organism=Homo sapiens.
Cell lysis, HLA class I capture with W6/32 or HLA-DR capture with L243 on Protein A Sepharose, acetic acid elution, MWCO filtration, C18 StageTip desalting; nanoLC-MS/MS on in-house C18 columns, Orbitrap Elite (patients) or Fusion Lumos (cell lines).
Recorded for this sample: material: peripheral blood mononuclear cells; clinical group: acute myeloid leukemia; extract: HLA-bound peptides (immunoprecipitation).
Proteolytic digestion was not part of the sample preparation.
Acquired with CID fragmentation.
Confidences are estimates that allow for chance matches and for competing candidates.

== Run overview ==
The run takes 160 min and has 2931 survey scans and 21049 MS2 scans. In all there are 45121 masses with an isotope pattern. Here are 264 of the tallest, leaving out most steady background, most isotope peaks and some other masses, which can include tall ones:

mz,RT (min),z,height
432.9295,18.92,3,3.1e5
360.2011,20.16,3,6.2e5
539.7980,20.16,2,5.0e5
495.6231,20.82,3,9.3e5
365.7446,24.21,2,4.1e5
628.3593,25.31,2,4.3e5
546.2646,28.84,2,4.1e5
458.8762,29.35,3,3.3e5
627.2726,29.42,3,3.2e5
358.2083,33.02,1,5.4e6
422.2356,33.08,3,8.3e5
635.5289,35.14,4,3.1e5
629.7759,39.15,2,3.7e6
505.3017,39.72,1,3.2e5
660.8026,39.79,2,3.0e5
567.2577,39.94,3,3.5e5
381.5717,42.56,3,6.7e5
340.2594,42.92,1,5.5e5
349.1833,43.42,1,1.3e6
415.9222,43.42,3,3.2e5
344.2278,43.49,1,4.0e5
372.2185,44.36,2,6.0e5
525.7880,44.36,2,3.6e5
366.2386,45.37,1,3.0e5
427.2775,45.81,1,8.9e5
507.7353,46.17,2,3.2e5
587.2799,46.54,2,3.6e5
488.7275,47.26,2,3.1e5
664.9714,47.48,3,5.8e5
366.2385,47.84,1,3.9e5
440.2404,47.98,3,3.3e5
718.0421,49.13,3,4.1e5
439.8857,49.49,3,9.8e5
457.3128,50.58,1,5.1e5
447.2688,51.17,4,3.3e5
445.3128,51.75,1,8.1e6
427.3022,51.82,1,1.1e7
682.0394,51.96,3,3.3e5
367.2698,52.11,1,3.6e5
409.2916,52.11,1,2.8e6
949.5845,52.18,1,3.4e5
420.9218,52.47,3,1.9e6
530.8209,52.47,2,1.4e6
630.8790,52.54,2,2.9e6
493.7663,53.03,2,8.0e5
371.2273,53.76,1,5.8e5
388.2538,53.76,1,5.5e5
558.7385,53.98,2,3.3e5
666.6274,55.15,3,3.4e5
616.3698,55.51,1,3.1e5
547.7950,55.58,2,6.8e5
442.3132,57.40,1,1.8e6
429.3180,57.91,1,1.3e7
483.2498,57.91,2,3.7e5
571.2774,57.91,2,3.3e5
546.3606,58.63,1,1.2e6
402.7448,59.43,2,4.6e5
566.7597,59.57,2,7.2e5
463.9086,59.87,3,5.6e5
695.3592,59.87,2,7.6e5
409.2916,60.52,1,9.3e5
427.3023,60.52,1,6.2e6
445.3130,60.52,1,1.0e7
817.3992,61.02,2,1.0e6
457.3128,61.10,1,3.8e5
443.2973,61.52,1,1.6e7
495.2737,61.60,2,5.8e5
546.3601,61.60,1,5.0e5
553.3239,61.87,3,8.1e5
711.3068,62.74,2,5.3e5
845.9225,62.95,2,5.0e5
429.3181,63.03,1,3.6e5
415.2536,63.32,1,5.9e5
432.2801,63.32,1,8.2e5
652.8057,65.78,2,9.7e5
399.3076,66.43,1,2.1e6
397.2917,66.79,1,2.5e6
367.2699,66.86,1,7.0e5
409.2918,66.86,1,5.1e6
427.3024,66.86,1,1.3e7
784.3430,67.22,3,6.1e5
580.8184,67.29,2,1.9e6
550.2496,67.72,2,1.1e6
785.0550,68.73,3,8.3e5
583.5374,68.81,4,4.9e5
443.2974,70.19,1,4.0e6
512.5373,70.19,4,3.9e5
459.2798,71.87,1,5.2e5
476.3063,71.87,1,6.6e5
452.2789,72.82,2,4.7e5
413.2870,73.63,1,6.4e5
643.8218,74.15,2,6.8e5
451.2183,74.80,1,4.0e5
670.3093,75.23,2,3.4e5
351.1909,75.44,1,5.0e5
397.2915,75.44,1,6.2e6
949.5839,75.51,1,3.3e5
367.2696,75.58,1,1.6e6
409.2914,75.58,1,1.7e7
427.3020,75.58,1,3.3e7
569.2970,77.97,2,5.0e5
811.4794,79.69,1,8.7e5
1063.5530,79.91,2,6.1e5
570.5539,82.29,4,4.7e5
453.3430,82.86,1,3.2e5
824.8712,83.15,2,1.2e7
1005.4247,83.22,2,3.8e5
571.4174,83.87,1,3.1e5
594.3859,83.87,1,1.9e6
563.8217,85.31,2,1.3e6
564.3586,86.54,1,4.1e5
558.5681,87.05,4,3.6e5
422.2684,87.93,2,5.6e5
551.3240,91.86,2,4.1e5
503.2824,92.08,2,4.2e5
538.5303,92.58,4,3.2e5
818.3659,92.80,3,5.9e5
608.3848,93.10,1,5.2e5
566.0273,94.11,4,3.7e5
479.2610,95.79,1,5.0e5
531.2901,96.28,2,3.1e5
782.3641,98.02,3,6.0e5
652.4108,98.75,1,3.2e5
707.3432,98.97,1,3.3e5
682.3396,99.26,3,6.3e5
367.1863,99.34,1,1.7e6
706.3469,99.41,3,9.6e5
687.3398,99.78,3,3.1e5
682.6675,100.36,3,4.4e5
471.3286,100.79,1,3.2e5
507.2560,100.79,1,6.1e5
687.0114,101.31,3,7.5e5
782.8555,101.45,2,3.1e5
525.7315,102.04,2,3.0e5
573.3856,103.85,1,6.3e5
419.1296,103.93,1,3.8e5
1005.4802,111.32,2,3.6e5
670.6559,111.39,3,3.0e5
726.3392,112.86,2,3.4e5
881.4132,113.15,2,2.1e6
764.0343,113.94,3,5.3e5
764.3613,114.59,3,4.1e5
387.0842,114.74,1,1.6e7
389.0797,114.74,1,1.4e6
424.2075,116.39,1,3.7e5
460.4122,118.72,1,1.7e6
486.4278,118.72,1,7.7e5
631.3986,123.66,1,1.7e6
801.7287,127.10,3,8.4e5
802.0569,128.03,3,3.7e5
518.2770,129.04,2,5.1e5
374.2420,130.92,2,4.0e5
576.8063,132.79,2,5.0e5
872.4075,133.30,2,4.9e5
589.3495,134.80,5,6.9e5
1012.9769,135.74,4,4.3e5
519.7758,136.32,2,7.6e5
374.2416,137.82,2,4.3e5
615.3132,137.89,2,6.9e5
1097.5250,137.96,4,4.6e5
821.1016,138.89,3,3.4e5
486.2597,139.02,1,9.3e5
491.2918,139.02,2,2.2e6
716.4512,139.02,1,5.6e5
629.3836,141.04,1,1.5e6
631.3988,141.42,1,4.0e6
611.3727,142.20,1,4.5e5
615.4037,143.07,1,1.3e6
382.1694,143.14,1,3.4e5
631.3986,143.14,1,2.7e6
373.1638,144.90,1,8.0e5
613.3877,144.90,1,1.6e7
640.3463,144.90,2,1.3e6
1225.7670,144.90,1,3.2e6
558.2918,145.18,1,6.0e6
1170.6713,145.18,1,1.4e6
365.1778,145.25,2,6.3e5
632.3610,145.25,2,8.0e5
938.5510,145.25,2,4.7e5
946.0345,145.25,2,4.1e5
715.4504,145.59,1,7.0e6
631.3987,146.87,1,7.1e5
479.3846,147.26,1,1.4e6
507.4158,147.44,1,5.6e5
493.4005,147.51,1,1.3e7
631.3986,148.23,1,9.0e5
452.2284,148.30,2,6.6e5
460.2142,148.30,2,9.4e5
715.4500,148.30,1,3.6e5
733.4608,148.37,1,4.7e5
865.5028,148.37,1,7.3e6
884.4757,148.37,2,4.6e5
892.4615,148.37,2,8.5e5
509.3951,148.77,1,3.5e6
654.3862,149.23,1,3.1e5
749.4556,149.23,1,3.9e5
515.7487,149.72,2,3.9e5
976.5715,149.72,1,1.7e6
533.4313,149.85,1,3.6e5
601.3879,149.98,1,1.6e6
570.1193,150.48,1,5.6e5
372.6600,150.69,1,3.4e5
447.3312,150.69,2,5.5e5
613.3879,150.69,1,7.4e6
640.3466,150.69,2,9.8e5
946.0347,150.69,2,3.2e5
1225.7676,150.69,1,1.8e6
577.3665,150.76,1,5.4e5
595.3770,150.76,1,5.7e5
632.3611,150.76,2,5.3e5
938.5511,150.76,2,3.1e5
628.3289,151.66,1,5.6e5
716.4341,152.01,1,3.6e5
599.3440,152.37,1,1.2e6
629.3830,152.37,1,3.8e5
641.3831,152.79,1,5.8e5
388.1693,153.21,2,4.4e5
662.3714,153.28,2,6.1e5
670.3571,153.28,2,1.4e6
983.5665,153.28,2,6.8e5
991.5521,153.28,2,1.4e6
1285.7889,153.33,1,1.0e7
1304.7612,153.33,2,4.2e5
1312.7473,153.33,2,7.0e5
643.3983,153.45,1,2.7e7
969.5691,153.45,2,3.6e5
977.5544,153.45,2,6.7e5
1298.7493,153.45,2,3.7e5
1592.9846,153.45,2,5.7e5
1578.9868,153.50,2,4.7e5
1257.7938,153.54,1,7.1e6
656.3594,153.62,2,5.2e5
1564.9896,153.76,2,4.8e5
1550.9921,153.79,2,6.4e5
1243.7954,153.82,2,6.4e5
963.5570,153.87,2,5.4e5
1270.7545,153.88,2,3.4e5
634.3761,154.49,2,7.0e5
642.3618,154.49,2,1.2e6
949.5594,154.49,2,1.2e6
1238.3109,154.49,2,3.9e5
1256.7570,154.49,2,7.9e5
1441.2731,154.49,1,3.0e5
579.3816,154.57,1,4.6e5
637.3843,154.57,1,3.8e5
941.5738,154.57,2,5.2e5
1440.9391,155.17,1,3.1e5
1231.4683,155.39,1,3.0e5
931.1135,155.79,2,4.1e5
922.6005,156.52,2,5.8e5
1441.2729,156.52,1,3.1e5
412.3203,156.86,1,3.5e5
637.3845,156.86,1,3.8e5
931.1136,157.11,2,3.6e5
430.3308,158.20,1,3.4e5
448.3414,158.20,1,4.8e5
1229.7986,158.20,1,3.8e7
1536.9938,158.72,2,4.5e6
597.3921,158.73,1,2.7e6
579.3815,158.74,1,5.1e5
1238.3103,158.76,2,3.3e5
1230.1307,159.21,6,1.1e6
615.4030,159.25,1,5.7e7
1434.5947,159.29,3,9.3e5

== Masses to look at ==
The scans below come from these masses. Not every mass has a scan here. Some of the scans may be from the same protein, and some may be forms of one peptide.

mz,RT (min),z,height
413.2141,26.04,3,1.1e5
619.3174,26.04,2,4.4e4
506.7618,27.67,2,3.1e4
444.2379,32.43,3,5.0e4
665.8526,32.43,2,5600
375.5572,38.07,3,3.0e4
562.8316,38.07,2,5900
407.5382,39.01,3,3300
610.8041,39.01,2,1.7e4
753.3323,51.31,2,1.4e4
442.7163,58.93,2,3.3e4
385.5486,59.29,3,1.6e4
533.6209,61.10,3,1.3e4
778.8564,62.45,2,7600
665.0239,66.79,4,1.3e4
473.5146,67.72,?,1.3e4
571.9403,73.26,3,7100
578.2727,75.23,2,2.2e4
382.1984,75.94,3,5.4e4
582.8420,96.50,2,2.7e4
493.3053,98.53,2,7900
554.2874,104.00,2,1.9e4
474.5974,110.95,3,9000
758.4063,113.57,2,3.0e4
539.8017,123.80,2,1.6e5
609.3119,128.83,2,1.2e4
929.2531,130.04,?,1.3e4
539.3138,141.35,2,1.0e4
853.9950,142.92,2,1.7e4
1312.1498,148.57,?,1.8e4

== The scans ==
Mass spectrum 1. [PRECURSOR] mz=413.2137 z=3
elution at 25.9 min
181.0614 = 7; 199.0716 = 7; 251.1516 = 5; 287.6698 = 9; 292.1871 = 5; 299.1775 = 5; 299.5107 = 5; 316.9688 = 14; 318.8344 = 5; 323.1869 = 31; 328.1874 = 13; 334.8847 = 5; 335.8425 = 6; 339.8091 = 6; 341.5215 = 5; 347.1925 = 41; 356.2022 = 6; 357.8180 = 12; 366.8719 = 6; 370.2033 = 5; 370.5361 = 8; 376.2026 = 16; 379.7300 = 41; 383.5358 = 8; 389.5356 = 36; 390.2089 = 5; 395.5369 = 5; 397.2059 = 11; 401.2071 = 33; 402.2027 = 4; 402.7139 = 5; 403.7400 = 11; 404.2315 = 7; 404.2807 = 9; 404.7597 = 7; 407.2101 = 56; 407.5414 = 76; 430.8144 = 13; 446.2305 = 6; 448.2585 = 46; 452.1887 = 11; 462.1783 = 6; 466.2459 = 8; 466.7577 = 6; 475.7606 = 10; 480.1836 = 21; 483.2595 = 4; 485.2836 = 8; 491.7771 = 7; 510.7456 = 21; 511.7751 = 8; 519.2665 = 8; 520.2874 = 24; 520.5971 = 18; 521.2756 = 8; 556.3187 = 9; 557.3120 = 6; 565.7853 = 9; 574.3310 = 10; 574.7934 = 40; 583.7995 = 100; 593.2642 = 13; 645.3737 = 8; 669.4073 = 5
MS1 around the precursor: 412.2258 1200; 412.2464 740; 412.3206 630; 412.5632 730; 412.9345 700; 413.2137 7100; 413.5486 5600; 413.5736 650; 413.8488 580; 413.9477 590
Rank 1: [Gln->pyro-Glu]-QSGSHLAAREKA (confident, 99%)
Explained peaks:
- b_2-H2O, 181.06
- b_2, 199.07
- HL internal, 251.15
- y_5²⁺, 287.67
- y_6²⁺, 323.19
- y_9³⁺, 328.19
- y_3, 347.19
- y_11³⁺, 376.20
- y_7²⁺, 379.73
- precursor-H2O³⁺, 407.21
- precursor-NH3³⁺, 407.54
- b_9²⁺, 446.23
- y_8²⁺, 448.26
- a_5, 452.19
- b_5-H2O, 462.18
- b_5, 480.18
- y_9-NH3²⁺, 483.26
- y_4-H2O, 485.28
- y_9²⁺, 491.78
- b_10²⁺, 510.75
- y_10-NH3²⁺, 511.78
- y_10²⁺, 520.29
- y_5-H2O, 556.32
- y_5-NH3, 557.31
- b_11-H2O²⁺, 565.79
- y_5, 574.33
- b_11²⁺, 574.79
- b_6, 593.26
- y_6, 645.37

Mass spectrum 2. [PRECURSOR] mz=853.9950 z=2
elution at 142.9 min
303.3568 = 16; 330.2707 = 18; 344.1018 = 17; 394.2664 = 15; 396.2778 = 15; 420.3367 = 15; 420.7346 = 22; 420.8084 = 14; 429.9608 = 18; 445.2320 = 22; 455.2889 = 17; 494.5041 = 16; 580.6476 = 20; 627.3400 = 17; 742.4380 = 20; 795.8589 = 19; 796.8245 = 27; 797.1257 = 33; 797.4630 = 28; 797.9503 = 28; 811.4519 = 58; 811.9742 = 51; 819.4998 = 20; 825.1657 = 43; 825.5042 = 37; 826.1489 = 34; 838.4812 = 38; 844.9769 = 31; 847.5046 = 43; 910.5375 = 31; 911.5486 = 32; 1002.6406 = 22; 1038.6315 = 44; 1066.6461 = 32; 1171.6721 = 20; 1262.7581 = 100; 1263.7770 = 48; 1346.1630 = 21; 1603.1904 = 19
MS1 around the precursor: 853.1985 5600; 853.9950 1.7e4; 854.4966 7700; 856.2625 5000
Rank 1: [Gln->pyro-Glu]-QLPAYLKRLPVPESI (probable, 90%)
Explained peaks:
- y_4, 445.23
- b_7, 797.46
- y_8, 910.54
- y_8+i, 911.55
- y_9, 1038.63
- b_9, 1066.65
- b_11, 1262.76

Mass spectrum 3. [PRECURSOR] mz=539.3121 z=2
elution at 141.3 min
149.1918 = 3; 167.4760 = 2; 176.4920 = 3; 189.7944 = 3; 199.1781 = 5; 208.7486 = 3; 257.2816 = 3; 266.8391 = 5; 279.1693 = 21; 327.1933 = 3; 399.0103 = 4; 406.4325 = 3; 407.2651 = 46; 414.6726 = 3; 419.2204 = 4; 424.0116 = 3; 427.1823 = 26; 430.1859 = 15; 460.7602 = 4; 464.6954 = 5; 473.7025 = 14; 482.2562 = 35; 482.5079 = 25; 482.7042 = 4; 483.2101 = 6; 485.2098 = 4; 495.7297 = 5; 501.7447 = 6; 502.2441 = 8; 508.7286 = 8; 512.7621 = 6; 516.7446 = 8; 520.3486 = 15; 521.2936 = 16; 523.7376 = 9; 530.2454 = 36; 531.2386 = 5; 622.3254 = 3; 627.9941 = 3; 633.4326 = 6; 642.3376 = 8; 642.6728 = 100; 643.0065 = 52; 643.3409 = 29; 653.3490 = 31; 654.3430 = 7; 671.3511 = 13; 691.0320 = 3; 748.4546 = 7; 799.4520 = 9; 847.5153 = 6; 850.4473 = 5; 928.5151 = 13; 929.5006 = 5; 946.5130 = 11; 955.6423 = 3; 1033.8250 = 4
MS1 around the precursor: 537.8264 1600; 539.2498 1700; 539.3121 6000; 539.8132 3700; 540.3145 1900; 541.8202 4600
Rank 1: ETVDLIKFI (confident, 99%)
Explained peaks:
- y_2, 279.17
- y_3, 407.27
- b_4-H2O, 427.18
- y_4, 520.35
- y_5, 633.43
- b_6-H2O, 653.35
- b_6, 671.35
- y_6, 748.45
- b_7, 799.45
- y_7, 847.52
- b_8-H2O, 928.52
- b_8-NH3, 929.50
- b_8, 946.51

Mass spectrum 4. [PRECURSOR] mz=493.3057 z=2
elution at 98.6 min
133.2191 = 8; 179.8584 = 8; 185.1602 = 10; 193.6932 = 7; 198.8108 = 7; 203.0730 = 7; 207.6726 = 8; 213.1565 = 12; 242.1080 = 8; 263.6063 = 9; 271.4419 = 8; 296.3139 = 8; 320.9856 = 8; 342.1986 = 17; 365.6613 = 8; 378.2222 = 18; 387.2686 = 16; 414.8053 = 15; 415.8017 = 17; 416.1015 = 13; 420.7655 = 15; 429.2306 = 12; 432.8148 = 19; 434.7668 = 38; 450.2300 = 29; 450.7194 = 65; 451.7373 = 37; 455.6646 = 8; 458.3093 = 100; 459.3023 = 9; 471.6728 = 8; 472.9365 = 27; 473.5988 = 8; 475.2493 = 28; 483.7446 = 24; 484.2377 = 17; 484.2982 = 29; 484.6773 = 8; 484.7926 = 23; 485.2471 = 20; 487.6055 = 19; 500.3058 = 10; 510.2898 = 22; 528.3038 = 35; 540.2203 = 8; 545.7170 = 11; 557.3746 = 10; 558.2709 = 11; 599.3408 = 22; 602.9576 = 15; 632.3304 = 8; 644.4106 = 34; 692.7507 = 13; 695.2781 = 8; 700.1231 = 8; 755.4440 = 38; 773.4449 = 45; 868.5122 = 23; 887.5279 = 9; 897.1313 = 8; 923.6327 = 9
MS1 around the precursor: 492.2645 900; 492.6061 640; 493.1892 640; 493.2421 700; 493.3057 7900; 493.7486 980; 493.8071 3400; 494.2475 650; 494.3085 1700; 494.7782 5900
Rank 1: VLESVARIV (confident, 99%)
Explained peaks:
- b_2, 213.16
- b_3, 342.20
- b_7²⁺, 378.22
- y_3, 387.27
- b_4, 429.23
- b_8²⁺, 434.77
- y_4, 458.31
- precursor-H2O²⁺, 484.30
- precursor-NH3²⁺, 484.79
- a_5, 500.31
- b_5-H2O, 510.29
- b_5, 528.30
- y_5, 557.37
- b_6, 599.34
- y_6, 644.41
- b_7, 755.44
- y_7, 773.44
- b_8, 868.51

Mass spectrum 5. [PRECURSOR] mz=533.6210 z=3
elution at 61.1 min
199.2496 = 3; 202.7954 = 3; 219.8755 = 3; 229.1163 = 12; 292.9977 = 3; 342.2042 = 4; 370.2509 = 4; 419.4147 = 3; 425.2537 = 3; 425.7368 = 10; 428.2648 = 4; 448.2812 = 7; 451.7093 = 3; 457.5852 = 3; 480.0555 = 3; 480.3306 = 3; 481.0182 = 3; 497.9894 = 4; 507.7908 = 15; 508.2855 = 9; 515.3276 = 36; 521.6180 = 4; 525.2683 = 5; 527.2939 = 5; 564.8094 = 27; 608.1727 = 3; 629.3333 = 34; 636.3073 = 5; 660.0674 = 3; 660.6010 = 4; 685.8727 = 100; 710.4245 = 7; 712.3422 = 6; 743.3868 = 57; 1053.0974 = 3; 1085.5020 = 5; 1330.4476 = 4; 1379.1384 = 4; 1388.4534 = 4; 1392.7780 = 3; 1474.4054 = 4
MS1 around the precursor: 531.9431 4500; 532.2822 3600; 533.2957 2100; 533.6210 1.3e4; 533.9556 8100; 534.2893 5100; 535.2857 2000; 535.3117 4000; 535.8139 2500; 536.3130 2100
Rank 1: IDIENPNRVAQTTK (probable, 90%)
Explained peaks:
- b_2, 229.12
- b_3, 342.20
- y_12³⁺, 457.59
- y_9²⁺, 507.79
- y_10²⁺, 564.81
- y_11²⁺, 629.33
- y_12²⁺, 685.87
- y_13²⁺, 743.39

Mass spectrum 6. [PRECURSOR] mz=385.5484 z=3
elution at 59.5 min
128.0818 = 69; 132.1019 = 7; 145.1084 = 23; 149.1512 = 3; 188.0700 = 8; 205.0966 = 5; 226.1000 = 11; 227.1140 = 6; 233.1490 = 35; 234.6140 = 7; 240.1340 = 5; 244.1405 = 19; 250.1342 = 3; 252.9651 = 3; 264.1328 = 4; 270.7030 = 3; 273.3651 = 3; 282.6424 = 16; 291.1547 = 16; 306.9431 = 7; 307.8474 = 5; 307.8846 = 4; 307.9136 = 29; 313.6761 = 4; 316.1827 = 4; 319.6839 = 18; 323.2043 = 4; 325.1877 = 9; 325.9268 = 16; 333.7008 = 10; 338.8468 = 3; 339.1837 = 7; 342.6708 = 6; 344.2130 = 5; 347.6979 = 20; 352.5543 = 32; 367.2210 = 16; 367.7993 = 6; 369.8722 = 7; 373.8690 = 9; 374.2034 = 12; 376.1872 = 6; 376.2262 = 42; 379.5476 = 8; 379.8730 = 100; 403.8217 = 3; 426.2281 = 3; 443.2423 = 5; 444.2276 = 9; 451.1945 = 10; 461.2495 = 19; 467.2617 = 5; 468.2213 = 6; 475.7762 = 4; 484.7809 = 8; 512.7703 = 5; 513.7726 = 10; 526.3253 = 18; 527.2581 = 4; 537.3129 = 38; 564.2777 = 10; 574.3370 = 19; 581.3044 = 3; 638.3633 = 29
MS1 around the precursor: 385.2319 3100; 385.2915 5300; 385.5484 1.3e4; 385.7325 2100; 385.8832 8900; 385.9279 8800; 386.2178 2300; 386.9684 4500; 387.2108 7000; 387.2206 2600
Rank 1: KSHDLIQKW (confident, 99%)
Explained peaks:
- y_1, 205.10
- b_4-NH3²⁺, 226.10
- b_4²⁺, 234.61
- b_5-NH3²⁺, 282.64
- b_5²⁺, 291.15
- b_6-NH3²⁺, 339.18
- y_5²⁺, 344.21
- b_6²⁺, 347.70
- precursor-H2O³⁺, 379.55
- precursor-NH3³⁺, 379.87
- y_3-H2O, 443.24
- y_3-NH3, 444.23
- b_4-NH3, 451.19
- y_3, 461.25
- b_8-NH3²⁺, 467.26
- b_4, 468.22
- b_8²⁺, 475.78
- y_8²⁺, 513.77
- b_5-NH3, 564.28
- y_4, 574.34
- b_5, 581.30

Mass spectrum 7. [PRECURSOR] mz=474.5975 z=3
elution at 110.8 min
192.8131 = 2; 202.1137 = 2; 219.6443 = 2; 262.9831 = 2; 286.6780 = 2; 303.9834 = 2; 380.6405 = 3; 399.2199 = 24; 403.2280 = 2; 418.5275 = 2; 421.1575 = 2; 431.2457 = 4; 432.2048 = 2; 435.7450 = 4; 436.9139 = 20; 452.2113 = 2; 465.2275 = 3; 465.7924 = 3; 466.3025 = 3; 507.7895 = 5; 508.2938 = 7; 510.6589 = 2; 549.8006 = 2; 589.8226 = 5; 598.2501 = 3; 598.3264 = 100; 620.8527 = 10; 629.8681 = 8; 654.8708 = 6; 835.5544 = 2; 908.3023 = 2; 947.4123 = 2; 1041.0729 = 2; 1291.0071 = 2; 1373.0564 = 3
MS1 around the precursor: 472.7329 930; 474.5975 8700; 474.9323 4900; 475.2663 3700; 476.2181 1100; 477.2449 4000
Rank 1: [Acetyl]-ALPFRKDLEKY (confident, 98%)
Explained peaks:
- y_9³⁺, 399.22
- b_7²⁺, 435.75
- y_10³⁺, 436.91
- y_8²⁺, 549.80
- y_9²⁺, 598.33
- b_10²⁺, 620.85
- y_10²⁺, 654.87

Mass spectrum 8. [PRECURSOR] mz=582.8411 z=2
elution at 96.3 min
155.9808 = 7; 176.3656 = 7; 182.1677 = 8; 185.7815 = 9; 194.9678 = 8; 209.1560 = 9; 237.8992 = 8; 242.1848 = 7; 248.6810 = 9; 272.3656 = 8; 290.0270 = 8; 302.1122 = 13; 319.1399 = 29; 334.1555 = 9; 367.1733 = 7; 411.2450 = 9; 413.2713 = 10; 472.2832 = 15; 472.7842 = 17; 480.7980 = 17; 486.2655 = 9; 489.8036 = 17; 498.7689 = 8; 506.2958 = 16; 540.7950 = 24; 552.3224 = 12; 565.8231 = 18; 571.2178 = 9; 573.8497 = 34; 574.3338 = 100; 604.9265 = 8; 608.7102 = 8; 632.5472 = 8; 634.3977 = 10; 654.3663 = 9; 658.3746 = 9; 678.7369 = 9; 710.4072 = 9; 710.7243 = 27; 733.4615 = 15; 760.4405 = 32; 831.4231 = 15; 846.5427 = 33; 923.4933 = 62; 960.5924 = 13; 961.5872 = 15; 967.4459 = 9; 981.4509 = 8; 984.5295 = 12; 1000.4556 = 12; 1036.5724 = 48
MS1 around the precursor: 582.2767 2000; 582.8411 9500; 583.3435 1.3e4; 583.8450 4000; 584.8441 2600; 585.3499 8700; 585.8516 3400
Rank 1: KLYTKVINW (confident, 99%)
Explained peaks:
- b_2, 242.18
- y_2-NH3, 302.11
- y_2, 319.14
- b_8-NH3²⁺, 472.28
- b_8-NH3²⁺+i, 472.78
- b_8²⁺, 480.80
- b_4, 506.30
- precursor-NH3²⁺, 574.33
- b_5, 634.40
- b_6, 733.46
- y_6, 760.44
- b_7, 846.54
- y_7, 923.49
- b_8, 960.59
- b_8+i, 961.59
- y_8, 1036.57

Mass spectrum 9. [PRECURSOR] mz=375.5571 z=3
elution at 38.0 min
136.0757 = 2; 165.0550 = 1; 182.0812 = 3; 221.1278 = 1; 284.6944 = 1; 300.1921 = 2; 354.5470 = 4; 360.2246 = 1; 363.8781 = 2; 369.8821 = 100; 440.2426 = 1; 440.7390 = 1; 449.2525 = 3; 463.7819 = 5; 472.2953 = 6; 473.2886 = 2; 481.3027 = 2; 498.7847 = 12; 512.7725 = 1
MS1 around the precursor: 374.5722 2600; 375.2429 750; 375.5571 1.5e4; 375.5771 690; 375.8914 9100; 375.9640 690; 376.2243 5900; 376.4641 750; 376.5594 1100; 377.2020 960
Rank 1: KVQGKRFVY (probable, 90%)
Explained peaks:
- immonium Y, 136.08
- y_1, 182.08
- precursor-NH3³⁺, 369.88
- y_7-NH3²⁺, 440.74
- y_7²⁺, 449.25
- b_8-NH3²⁺, 463.78
- b_8²⁺, 472.30
- y_8²⁺, 498.78

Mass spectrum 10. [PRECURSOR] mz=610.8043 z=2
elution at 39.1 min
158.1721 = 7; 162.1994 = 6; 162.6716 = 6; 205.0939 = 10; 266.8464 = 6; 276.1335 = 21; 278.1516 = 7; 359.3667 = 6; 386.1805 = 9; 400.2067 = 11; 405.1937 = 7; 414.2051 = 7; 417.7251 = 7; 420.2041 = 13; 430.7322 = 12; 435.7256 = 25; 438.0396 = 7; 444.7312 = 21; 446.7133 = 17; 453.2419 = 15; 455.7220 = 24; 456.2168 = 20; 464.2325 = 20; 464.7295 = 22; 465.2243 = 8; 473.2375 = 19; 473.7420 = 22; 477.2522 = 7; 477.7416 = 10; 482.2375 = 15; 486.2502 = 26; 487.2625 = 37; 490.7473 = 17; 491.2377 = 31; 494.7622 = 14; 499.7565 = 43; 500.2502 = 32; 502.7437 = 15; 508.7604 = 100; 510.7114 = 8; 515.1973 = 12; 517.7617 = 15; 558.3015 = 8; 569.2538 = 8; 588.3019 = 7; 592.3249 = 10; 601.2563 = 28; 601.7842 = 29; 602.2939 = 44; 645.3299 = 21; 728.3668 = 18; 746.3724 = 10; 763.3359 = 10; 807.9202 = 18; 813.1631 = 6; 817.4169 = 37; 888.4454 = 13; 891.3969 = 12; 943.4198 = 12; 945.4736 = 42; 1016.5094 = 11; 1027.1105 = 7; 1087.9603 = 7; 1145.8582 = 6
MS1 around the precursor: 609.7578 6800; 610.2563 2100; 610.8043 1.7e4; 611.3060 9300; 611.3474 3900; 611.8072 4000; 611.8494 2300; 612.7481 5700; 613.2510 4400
Rank 1: RSKDSATAQAW (confident, 99%)
Explained peaks:
- y_1, 205.09
- y_2, 276.13
- y_3-H2O, 386.18
- b_8-H2O²⁺, 400.21
- b_9-H2O²⁺, 464.23
- b_9-NH3²⁺, 464.73
- b_9²⁺, 473.24
- b_9²⁺+i, 473.74
- b_4, 487.26
- b_10-H2O²⁺, 499.76
- b_10-NH3²⁺, 500.25
- b_10²⁺, 508.76
- precursor-NH3²⁺, 602.29
- b_6, 645.33
- b_7-H2O, 728.37
- b_7, 746.37
- b_8, 817.42
- b_9, 945.47
- b_10, 1016.51

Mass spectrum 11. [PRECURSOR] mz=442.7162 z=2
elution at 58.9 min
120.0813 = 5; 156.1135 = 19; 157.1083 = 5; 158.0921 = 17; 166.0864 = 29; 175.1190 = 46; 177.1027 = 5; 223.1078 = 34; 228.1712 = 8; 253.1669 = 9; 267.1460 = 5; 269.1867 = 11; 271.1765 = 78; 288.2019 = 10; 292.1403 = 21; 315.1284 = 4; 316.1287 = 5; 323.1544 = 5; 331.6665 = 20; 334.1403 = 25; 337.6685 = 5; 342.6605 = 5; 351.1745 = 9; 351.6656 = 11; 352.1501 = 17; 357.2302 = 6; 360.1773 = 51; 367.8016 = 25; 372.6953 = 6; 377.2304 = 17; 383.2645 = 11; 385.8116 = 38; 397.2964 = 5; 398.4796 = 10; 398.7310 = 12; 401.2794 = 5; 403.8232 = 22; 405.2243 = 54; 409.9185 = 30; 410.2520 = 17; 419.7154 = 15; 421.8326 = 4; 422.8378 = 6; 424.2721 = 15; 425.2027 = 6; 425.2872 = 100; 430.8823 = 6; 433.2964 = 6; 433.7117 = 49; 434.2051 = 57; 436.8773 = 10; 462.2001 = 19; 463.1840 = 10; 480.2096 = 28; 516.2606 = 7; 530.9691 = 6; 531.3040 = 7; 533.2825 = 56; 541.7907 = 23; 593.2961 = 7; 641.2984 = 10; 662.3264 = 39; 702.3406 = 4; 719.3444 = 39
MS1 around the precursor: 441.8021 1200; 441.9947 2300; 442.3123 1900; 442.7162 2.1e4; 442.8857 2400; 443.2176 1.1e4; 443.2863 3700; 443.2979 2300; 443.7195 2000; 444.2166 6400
Rank 1: PGHLQEGF (confident, 98%)
Explained peaks:
- immonium F, 120.08
- y_1, 166.09
- y_2, 223.11
- b_5²⁺, 267.15
- b_3, 292.14
- QEG internal, 315.13
- b_6-NH3²⁺, 323.15
- b_6²⁺, 331.67
- y_3-H2O, 334.14
- b_7-H2O²⁺, 351.17
- b_7-NH3²⁺, 351.67
- y_3, 352.15
- b_7²⁺, 360.18
- a_4, 377.23
- b_4, 405.22
- precursor-H2O²⁺, 433.71
- precursor-NH3²⁺, 434.21
- y_4-H2O, 462.20
- y_4-NH3, 463.18
- y_4, 480.21
- b_5-NH3, 516.26
- b_5, 533.28
- y_5, 593.30
- b_6, 662.33
- b_7, 719.34

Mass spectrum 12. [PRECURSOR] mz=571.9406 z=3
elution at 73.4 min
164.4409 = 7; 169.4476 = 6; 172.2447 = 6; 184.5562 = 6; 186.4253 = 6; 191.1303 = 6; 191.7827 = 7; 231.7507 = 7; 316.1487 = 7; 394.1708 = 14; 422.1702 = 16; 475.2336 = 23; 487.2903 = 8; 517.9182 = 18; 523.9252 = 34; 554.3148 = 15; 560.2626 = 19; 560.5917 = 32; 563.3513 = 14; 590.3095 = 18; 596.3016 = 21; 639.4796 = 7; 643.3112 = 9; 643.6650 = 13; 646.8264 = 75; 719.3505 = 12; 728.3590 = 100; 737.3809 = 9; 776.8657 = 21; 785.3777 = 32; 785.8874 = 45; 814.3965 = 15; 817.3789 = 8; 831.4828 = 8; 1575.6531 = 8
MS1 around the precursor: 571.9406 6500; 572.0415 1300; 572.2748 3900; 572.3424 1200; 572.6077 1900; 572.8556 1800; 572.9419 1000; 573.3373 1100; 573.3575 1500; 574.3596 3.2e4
Rank 1: SGNYTKGGPDFSNLEK (probable, 90%)
Explained peaks:
- a_4, 394.17
- b_4, 422.17
- y_8²⁺, 475.23
- y_14³⁺, 523.93
- y_5, 590.31
- y_11²⁺, 596.30
- y_12²⁺, 646.83
- y_13-H2O²⁺, 719.35
- y_13²⁺, 728.36
- y_6, 737.38
- y_14-NH3²⁺, 776.87
- y_14²⁺, 785.38

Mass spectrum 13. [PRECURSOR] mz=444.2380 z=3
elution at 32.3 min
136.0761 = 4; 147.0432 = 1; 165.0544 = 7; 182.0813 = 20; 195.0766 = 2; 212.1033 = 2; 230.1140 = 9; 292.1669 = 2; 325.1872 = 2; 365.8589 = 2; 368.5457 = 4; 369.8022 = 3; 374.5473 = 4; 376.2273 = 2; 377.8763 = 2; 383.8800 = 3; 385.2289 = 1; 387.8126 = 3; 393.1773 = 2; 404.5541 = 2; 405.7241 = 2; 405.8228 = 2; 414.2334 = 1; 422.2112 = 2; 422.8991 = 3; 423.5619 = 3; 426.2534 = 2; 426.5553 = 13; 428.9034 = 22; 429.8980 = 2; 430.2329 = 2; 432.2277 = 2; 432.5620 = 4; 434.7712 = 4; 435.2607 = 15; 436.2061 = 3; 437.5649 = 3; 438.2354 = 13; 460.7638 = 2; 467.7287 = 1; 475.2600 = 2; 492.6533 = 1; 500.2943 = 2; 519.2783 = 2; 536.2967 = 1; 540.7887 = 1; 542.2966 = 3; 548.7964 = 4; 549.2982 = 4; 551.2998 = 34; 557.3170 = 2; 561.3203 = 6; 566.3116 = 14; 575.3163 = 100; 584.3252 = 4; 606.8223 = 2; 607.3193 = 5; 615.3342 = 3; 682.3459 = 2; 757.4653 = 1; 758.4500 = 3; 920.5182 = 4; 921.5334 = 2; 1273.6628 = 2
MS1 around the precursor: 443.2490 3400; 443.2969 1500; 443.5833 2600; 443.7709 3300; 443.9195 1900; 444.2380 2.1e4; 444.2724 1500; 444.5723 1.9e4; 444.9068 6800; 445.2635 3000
Rank 1: TQYKKGKDSLY (confident, 99%)
Explained peaks:
- immonium Y, 136.08
- y_1, 182.08
- b_2-H2O, 212.10
- b_2, 230.11
- YK internal, 292.17
- b_5²⁺, 325.19
- b_3, 393.18
- y_7²⁺, 405.72
- precursor-H2O³⁺, 438.24
- y_8-H2O²⁺, 460.76
- b_8²⁺, 475.26
- y_9-H2O²⁺, 542.30
- y_9²⁺, 551.30
- b_10-H2O²⁺, 566.31
- b_10²⁺, 575.32
- y_10-NH3²⁺, 606.82
- y_10²⁺, 615.33
- y_6, 682.35
- y_8-H2O, 920.52

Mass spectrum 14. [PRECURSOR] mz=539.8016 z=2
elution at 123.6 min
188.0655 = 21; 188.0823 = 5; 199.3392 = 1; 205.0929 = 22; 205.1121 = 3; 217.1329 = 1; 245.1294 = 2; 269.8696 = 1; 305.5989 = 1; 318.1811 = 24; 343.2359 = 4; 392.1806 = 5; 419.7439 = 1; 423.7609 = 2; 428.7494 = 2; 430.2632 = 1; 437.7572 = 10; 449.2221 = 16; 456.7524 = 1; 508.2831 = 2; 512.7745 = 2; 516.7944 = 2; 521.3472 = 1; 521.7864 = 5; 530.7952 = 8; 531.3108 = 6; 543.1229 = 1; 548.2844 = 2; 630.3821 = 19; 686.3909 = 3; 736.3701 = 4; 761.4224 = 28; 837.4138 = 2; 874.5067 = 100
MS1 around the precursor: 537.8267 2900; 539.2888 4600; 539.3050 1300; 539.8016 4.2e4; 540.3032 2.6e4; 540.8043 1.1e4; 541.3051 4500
Rank 1: KLTSTVMLW (confident, 99%)
Explained peaks:
- ML internal, 245.13
- y_2, 318.18
- b_3, 343.24
- b_8-H2O²⁺, 428.75
- b_4, 430.26
- b_8²⁺, 437.76
- y_3, 449.22
- precursor-H2O²⁺, 530.80
- b_5, 531.31
- y_4, 548.28
- b_6, 630.38
- y_6, 736.37
- b_7, 761.42
- y_7, 837.41
- b_8, 874.51

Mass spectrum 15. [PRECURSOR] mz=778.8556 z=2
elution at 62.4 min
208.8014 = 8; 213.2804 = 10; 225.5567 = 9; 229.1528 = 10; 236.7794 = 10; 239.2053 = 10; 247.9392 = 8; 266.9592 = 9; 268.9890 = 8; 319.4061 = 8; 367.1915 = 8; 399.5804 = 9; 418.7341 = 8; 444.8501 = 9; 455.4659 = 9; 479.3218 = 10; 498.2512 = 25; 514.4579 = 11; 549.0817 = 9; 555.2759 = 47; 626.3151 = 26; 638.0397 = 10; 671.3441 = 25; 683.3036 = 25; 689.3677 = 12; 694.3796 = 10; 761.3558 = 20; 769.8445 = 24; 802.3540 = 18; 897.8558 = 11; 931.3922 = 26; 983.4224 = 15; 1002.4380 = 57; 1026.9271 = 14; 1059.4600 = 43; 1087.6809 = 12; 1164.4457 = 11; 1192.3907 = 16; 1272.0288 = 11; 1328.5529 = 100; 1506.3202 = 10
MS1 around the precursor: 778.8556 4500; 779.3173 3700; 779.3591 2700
Rank 1: ASEAKEGEEAGPGDPL (probable, 90%)
Explained peaks:
- y_2, 229.15
- y_5, 498.25
- y_6, 555.28
- y_7, 626.32
- precursor-H2O²⁺, 769.84
- b_8, 802.35
- b_9, 931.39
- b_10, 1002.44
- b_11, 1059.46
- b_14, 1328.55

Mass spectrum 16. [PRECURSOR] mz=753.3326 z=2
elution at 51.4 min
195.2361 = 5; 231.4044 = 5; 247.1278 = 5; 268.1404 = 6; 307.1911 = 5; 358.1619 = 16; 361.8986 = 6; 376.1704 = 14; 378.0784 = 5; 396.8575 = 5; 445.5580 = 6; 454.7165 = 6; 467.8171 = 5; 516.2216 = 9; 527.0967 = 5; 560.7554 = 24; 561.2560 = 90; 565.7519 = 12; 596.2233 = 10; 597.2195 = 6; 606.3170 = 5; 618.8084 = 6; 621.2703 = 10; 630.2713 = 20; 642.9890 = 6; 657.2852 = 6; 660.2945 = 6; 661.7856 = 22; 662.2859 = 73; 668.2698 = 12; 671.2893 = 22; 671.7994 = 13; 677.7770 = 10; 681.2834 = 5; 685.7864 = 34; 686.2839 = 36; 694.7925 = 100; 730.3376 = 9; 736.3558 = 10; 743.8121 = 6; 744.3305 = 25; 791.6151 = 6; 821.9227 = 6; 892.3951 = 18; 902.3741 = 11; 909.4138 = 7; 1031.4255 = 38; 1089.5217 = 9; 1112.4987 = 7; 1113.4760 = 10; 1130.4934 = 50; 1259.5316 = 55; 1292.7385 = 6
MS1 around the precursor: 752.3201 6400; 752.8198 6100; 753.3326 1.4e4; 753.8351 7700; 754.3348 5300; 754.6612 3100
Rank 1: ADTENKENEVEEV (confident, 99%)
Explained peaks:
- y_2, 247.13
- y_3-H2O, 358.16
- y_3, 376.17
- b_9²⁺, 516.22
- b_10²⁺, 565.75
- b_11-H2O²⁺, 621.27
- b_11²⁺, 630.27
- y_11²⁺, 660.29
- b_12-H2O²⁺, 685.79
- b_12-NH3²⁺, 686.28
- b_12²⁺, 694.79
- precursor-H2O²⁺, 744.33
- b_8, 902.37
- b_9, 1031.43
- b_10-H2O, 1112.50
- b_10-NH3, 1113.48
- b_10, 1130.49
- b_11, 1259.53

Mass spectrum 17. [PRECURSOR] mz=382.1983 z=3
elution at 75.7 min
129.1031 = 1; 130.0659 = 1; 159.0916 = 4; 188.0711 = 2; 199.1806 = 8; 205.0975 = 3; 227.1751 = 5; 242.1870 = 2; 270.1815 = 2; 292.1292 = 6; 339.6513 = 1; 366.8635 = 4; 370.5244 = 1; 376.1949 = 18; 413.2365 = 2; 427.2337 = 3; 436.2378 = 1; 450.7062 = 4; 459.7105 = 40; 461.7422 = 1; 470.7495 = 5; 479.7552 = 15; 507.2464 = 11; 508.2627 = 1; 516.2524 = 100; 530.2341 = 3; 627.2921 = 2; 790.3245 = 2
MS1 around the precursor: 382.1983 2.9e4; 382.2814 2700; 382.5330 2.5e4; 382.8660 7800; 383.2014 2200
Rank 1: ILKEMTHSW (confident, 99%)
Explained peaks:
- immonium W, 159.09
- a_2, 199.18
- y_1, 205.10
- b_2, 227.18
- LK internal, 242.19
- y_2, 292.13
- precursor-H2O³⁺, 376.19
- b_7²⁺, 427.23
- y_7-H2O²⁺, 450.71
- y_7²⁺, 459.71
- b_8-H2O²⁺, 461.74
- b_8²⁺, 470.75
- y_8-H2O²⁺, 507.25
- y_8²⁺, 516.25
- y_4, 530.23
- y_6, 790.32

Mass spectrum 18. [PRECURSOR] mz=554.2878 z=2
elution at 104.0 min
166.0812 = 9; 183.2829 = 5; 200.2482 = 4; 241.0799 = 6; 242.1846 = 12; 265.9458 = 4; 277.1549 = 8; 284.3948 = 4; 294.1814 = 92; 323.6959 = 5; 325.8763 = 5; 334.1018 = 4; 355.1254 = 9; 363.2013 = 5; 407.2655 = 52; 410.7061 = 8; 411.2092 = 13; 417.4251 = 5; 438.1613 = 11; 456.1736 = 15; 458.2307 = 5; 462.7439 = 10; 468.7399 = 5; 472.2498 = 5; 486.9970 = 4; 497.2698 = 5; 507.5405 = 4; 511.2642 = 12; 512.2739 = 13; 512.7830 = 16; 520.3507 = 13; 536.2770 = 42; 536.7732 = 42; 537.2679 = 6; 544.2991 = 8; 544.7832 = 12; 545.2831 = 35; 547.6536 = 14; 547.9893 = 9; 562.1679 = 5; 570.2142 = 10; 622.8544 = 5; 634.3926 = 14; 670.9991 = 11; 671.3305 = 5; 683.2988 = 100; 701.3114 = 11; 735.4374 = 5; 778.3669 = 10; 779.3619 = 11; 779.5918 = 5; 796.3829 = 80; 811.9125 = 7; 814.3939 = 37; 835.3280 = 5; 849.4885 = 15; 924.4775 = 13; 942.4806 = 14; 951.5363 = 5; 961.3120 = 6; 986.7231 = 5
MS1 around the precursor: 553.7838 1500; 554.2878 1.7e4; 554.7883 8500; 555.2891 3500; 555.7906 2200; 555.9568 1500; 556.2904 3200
Rank 1: EENTNILKF (confident, 99%)
Explained peaks:
- b_2-H2O, 241.08
- LK internal, 242.18
- y_2-NH3, 277.15
- y_2, 294.18
- b_3-H2O, 355.13
- y_3, 407.27
- b_4-H2O, 456.17
- b_8-H2O²⁺, 462.74
- y_4, 520.35
- precursor-H2O²⁺, 545.28
- b_5-H2O, 570.21
- y_5, 634.39
- b_6-H2O, 683.30
- b_6, 701.31
- y_6, 735.44
- b_7-H2O, 796.38
- b_7, 814.39
- y_7, 849.49
- b_8-H2O, 924.48

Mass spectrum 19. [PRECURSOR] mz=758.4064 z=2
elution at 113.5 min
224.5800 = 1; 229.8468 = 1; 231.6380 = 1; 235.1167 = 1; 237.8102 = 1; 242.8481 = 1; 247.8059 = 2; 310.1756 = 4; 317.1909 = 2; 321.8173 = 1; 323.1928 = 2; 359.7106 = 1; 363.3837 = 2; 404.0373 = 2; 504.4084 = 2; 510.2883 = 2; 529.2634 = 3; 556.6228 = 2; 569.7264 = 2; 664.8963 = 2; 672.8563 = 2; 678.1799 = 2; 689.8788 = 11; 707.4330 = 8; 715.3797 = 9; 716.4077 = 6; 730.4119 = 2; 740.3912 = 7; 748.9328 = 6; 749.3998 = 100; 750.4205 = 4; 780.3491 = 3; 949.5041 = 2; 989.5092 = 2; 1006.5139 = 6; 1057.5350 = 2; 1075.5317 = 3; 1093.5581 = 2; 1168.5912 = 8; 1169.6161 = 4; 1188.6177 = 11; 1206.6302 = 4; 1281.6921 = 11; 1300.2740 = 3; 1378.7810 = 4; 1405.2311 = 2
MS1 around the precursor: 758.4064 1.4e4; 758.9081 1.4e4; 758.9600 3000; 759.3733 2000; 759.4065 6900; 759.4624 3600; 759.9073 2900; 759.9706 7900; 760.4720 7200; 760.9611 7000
Rank 1: HPISSEELLSLKY (confident, 99%)
Explained peaks:
- b_2, 235.12
- y_2, 310.18
- y_4, 510.29
- y_12²⁺, 689.88
- precursor-H2O²⁺, 749.40
- b_7, 780.35
- b_9, 1006.51
- b_10-H2O, 1075.53
- b_10, 1093.56
- y_10, 1168.59
- b_11-H2O, 1188.62
- b_11, 1206.63
- y_11, 1281.69

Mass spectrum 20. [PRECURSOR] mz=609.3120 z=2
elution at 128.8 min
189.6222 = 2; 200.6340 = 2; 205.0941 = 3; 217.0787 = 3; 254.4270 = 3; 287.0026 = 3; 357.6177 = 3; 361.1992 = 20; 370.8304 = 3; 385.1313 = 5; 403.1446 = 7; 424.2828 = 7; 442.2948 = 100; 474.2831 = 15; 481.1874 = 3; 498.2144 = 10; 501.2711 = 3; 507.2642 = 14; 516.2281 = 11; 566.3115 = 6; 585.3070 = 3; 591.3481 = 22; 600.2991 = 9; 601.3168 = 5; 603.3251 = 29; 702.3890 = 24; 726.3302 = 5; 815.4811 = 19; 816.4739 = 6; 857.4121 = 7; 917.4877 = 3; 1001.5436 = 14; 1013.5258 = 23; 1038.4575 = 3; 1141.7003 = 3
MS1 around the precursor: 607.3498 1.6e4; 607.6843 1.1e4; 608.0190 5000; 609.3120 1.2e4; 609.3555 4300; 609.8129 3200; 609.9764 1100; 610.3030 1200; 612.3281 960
Rank 1: SEGELVELRW (confident, 99%)
Explained peaks:
- y_1, 205.09
- b_2, 217.08
- y_2, 361.20
- b_4-H2O, 385.13
- b_4, 403.14
- y_3, 474.28
- b_5-H2O, 498.21
- y_8²⁺, 501.27
- b_9²⁺, 507.26
- b_5, 516.23
- y_4-H2O, 585.31
- precursor-H2O²⁺, 600.30
- y_4, 603.33
- y_5, 702.39
- b_7-H2O, 726.33
- y_6, 815.48
- b_8, 857.41
- y_8, 1001.54
- b_9, 1013.53

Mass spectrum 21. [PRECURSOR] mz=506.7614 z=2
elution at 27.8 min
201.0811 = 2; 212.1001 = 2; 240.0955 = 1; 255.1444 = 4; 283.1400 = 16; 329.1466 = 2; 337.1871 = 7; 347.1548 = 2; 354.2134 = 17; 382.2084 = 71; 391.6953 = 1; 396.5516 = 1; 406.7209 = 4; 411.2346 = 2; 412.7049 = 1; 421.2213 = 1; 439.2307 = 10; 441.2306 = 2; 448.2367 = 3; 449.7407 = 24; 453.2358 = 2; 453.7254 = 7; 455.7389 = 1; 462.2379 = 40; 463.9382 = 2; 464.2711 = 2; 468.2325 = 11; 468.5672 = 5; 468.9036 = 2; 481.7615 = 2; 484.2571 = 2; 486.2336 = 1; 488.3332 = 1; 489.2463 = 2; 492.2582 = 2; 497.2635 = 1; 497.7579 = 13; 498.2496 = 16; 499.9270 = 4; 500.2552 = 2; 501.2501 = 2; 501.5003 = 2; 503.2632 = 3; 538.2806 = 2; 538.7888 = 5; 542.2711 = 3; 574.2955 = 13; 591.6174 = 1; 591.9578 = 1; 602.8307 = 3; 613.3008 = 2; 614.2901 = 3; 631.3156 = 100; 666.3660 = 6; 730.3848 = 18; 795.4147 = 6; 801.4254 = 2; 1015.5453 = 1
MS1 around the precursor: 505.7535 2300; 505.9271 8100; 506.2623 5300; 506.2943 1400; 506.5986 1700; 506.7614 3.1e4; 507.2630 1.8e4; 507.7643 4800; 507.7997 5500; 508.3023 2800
Rank 1: GGPAVGAREQA (confident, 99%)
Explained peaks:
- b_3, 212.10
- a_4, 255.14
- b_4, 283.14
- y_3-H2O, 329.15
- y_3, 347.15
- a_5, 354.21
- b_5, 382.21
- a_6, 411.23
- b_6-H2O, 421.22
- b_6, 439.23
- y_9-NH3²⁺, 441.23
- y_9²⁺, 449.74
- b_10-H2O²⁺, 453.24
- b_10-NH3²⁺, 453.73
- b_10²⁺, 462.24
- y_4-NH3, 486.23
- b_7-H2O, 492.26
- precursor-H2O²⁺, 497.76
- precursor-NH3²⁺, 498.25
- y_4, 503.26
- y_5, 574.30
- y_6-H2O, 613.30
- y_6-NH3, 614.29
- y_6, 631.32
- b_8, 666.37
- y_7, 730.38
- b_9, 795.41
- y_8, 801.43

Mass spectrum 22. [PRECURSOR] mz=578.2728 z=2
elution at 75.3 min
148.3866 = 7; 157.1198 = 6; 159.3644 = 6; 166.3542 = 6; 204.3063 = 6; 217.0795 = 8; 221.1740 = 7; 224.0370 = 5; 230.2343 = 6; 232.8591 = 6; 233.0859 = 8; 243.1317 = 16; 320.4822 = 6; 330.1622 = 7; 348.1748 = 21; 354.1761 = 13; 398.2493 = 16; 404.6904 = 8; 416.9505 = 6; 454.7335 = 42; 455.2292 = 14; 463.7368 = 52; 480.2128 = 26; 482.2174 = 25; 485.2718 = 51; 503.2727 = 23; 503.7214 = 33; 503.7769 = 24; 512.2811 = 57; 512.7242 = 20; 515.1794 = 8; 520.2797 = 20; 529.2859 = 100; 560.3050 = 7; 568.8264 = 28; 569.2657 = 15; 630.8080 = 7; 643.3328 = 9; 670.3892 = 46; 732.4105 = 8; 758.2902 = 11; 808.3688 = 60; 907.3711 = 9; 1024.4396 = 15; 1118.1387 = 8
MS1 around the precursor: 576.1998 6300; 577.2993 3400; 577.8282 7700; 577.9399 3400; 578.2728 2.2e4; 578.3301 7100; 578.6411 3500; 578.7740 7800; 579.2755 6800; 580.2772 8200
Rank 1: no reliable match

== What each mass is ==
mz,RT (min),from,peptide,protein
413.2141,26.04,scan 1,[Gln->pyro-Glu]-QSGSHLAAREKA,CAT
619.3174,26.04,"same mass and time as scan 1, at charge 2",[Gln->pyro-Glu]-QSGSHLAAREKA,CAT
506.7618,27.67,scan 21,GGPAVGAREQA,ATP6V1B2
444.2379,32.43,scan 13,TQYKKGKDSLY,RPL36A (or a close relative)
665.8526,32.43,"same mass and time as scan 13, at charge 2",TQYKKGKDSLY,RPL36A (or a close relative)
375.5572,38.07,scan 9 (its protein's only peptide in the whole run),KVQGKRFVY,GABPA (rests on one peptide)
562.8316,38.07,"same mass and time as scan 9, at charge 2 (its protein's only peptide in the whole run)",KVQGKRFVY,GABPA (rests on one peptide)
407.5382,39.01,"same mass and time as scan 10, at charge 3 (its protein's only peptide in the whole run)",RSKDSATAQAW,SNTB1 (rests on one peptide)
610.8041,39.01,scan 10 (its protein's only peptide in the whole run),RSKDSATAQAW,SNTB1 (rests on one peptide)
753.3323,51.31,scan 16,ADTENKENEVEEV,SERBP1
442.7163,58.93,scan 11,PGHLQEGF,SERBP1
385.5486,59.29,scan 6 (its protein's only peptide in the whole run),KSHDLIQKW,PCYT1B (rests on one peptide)
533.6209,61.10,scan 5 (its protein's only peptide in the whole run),IDIENPNRVAQTTK,PDAP1 (rests on one peptide)
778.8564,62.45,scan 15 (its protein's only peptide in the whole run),ASEAKEGEEAGPGDPL,CDC37 (rests on one peptide)
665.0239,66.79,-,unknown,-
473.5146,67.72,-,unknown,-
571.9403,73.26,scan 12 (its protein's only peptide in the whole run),SGNYTKGGPDFSNLEK,NUDCD2 (rests on one peptide)
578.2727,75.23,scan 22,unknown,-
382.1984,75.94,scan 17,ILKEMTHSW,AFF1 (or a close relative)
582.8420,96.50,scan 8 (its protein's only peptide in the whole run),KLYTKVINW,IVNS1ABP (rests on one peptide)
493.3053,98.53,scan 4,VLESVARIV,CISD2
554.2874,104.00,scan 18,EENTNILKF,TMOD3
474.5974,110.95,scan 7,[Acetyl]-ALPFRKDLEKY,TMOD3
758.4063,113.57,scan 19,HPISSEELLSLKY,ETS1
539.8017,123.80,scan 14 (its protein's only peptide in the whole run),KLTSTVMLW,CAPZB (rests on one peptide)
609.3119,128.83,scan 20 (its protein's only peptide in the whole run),SEGELVELRW,KDM4B (rests on one peptide)
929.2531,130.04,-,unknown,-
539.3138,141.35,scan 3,ETVDLIKFI,AFF1
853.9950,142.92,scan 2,[Gln->pyro-Glu]-QLPAYLKRLPVPESI,CISD2
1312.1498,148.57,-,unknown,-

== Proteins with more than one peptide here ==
- Scans 2 and 4: 2 peptides of CDGSH iron-sulfur domain-containing protein 2 (CISD2, Q8N5K1). These scans cover residues 2-10 and 13-27 of its 135 residues.
- Scans 3 and 17: 2 peptides of AF4/FMR2 family member 1 (AFF1, P51825). These scans cover residues 359-367 and 1021-1029 of its 1210 residues. 1 of the peptides could also come from a close relative.
- Scans 7 and 18: 2 peptides of Tropomodulin-3 (TMOD3, Q9NYL9). These scans cover residues 2-12 and 310-318 of its 352 residues.
- Scans 11 and 16: 2 peptides of SERPINE1 mRNA-binding protein 1 (SERBP1, Q8NC51). These scans cover residues 2-9 and 268-280 of its 408 residues.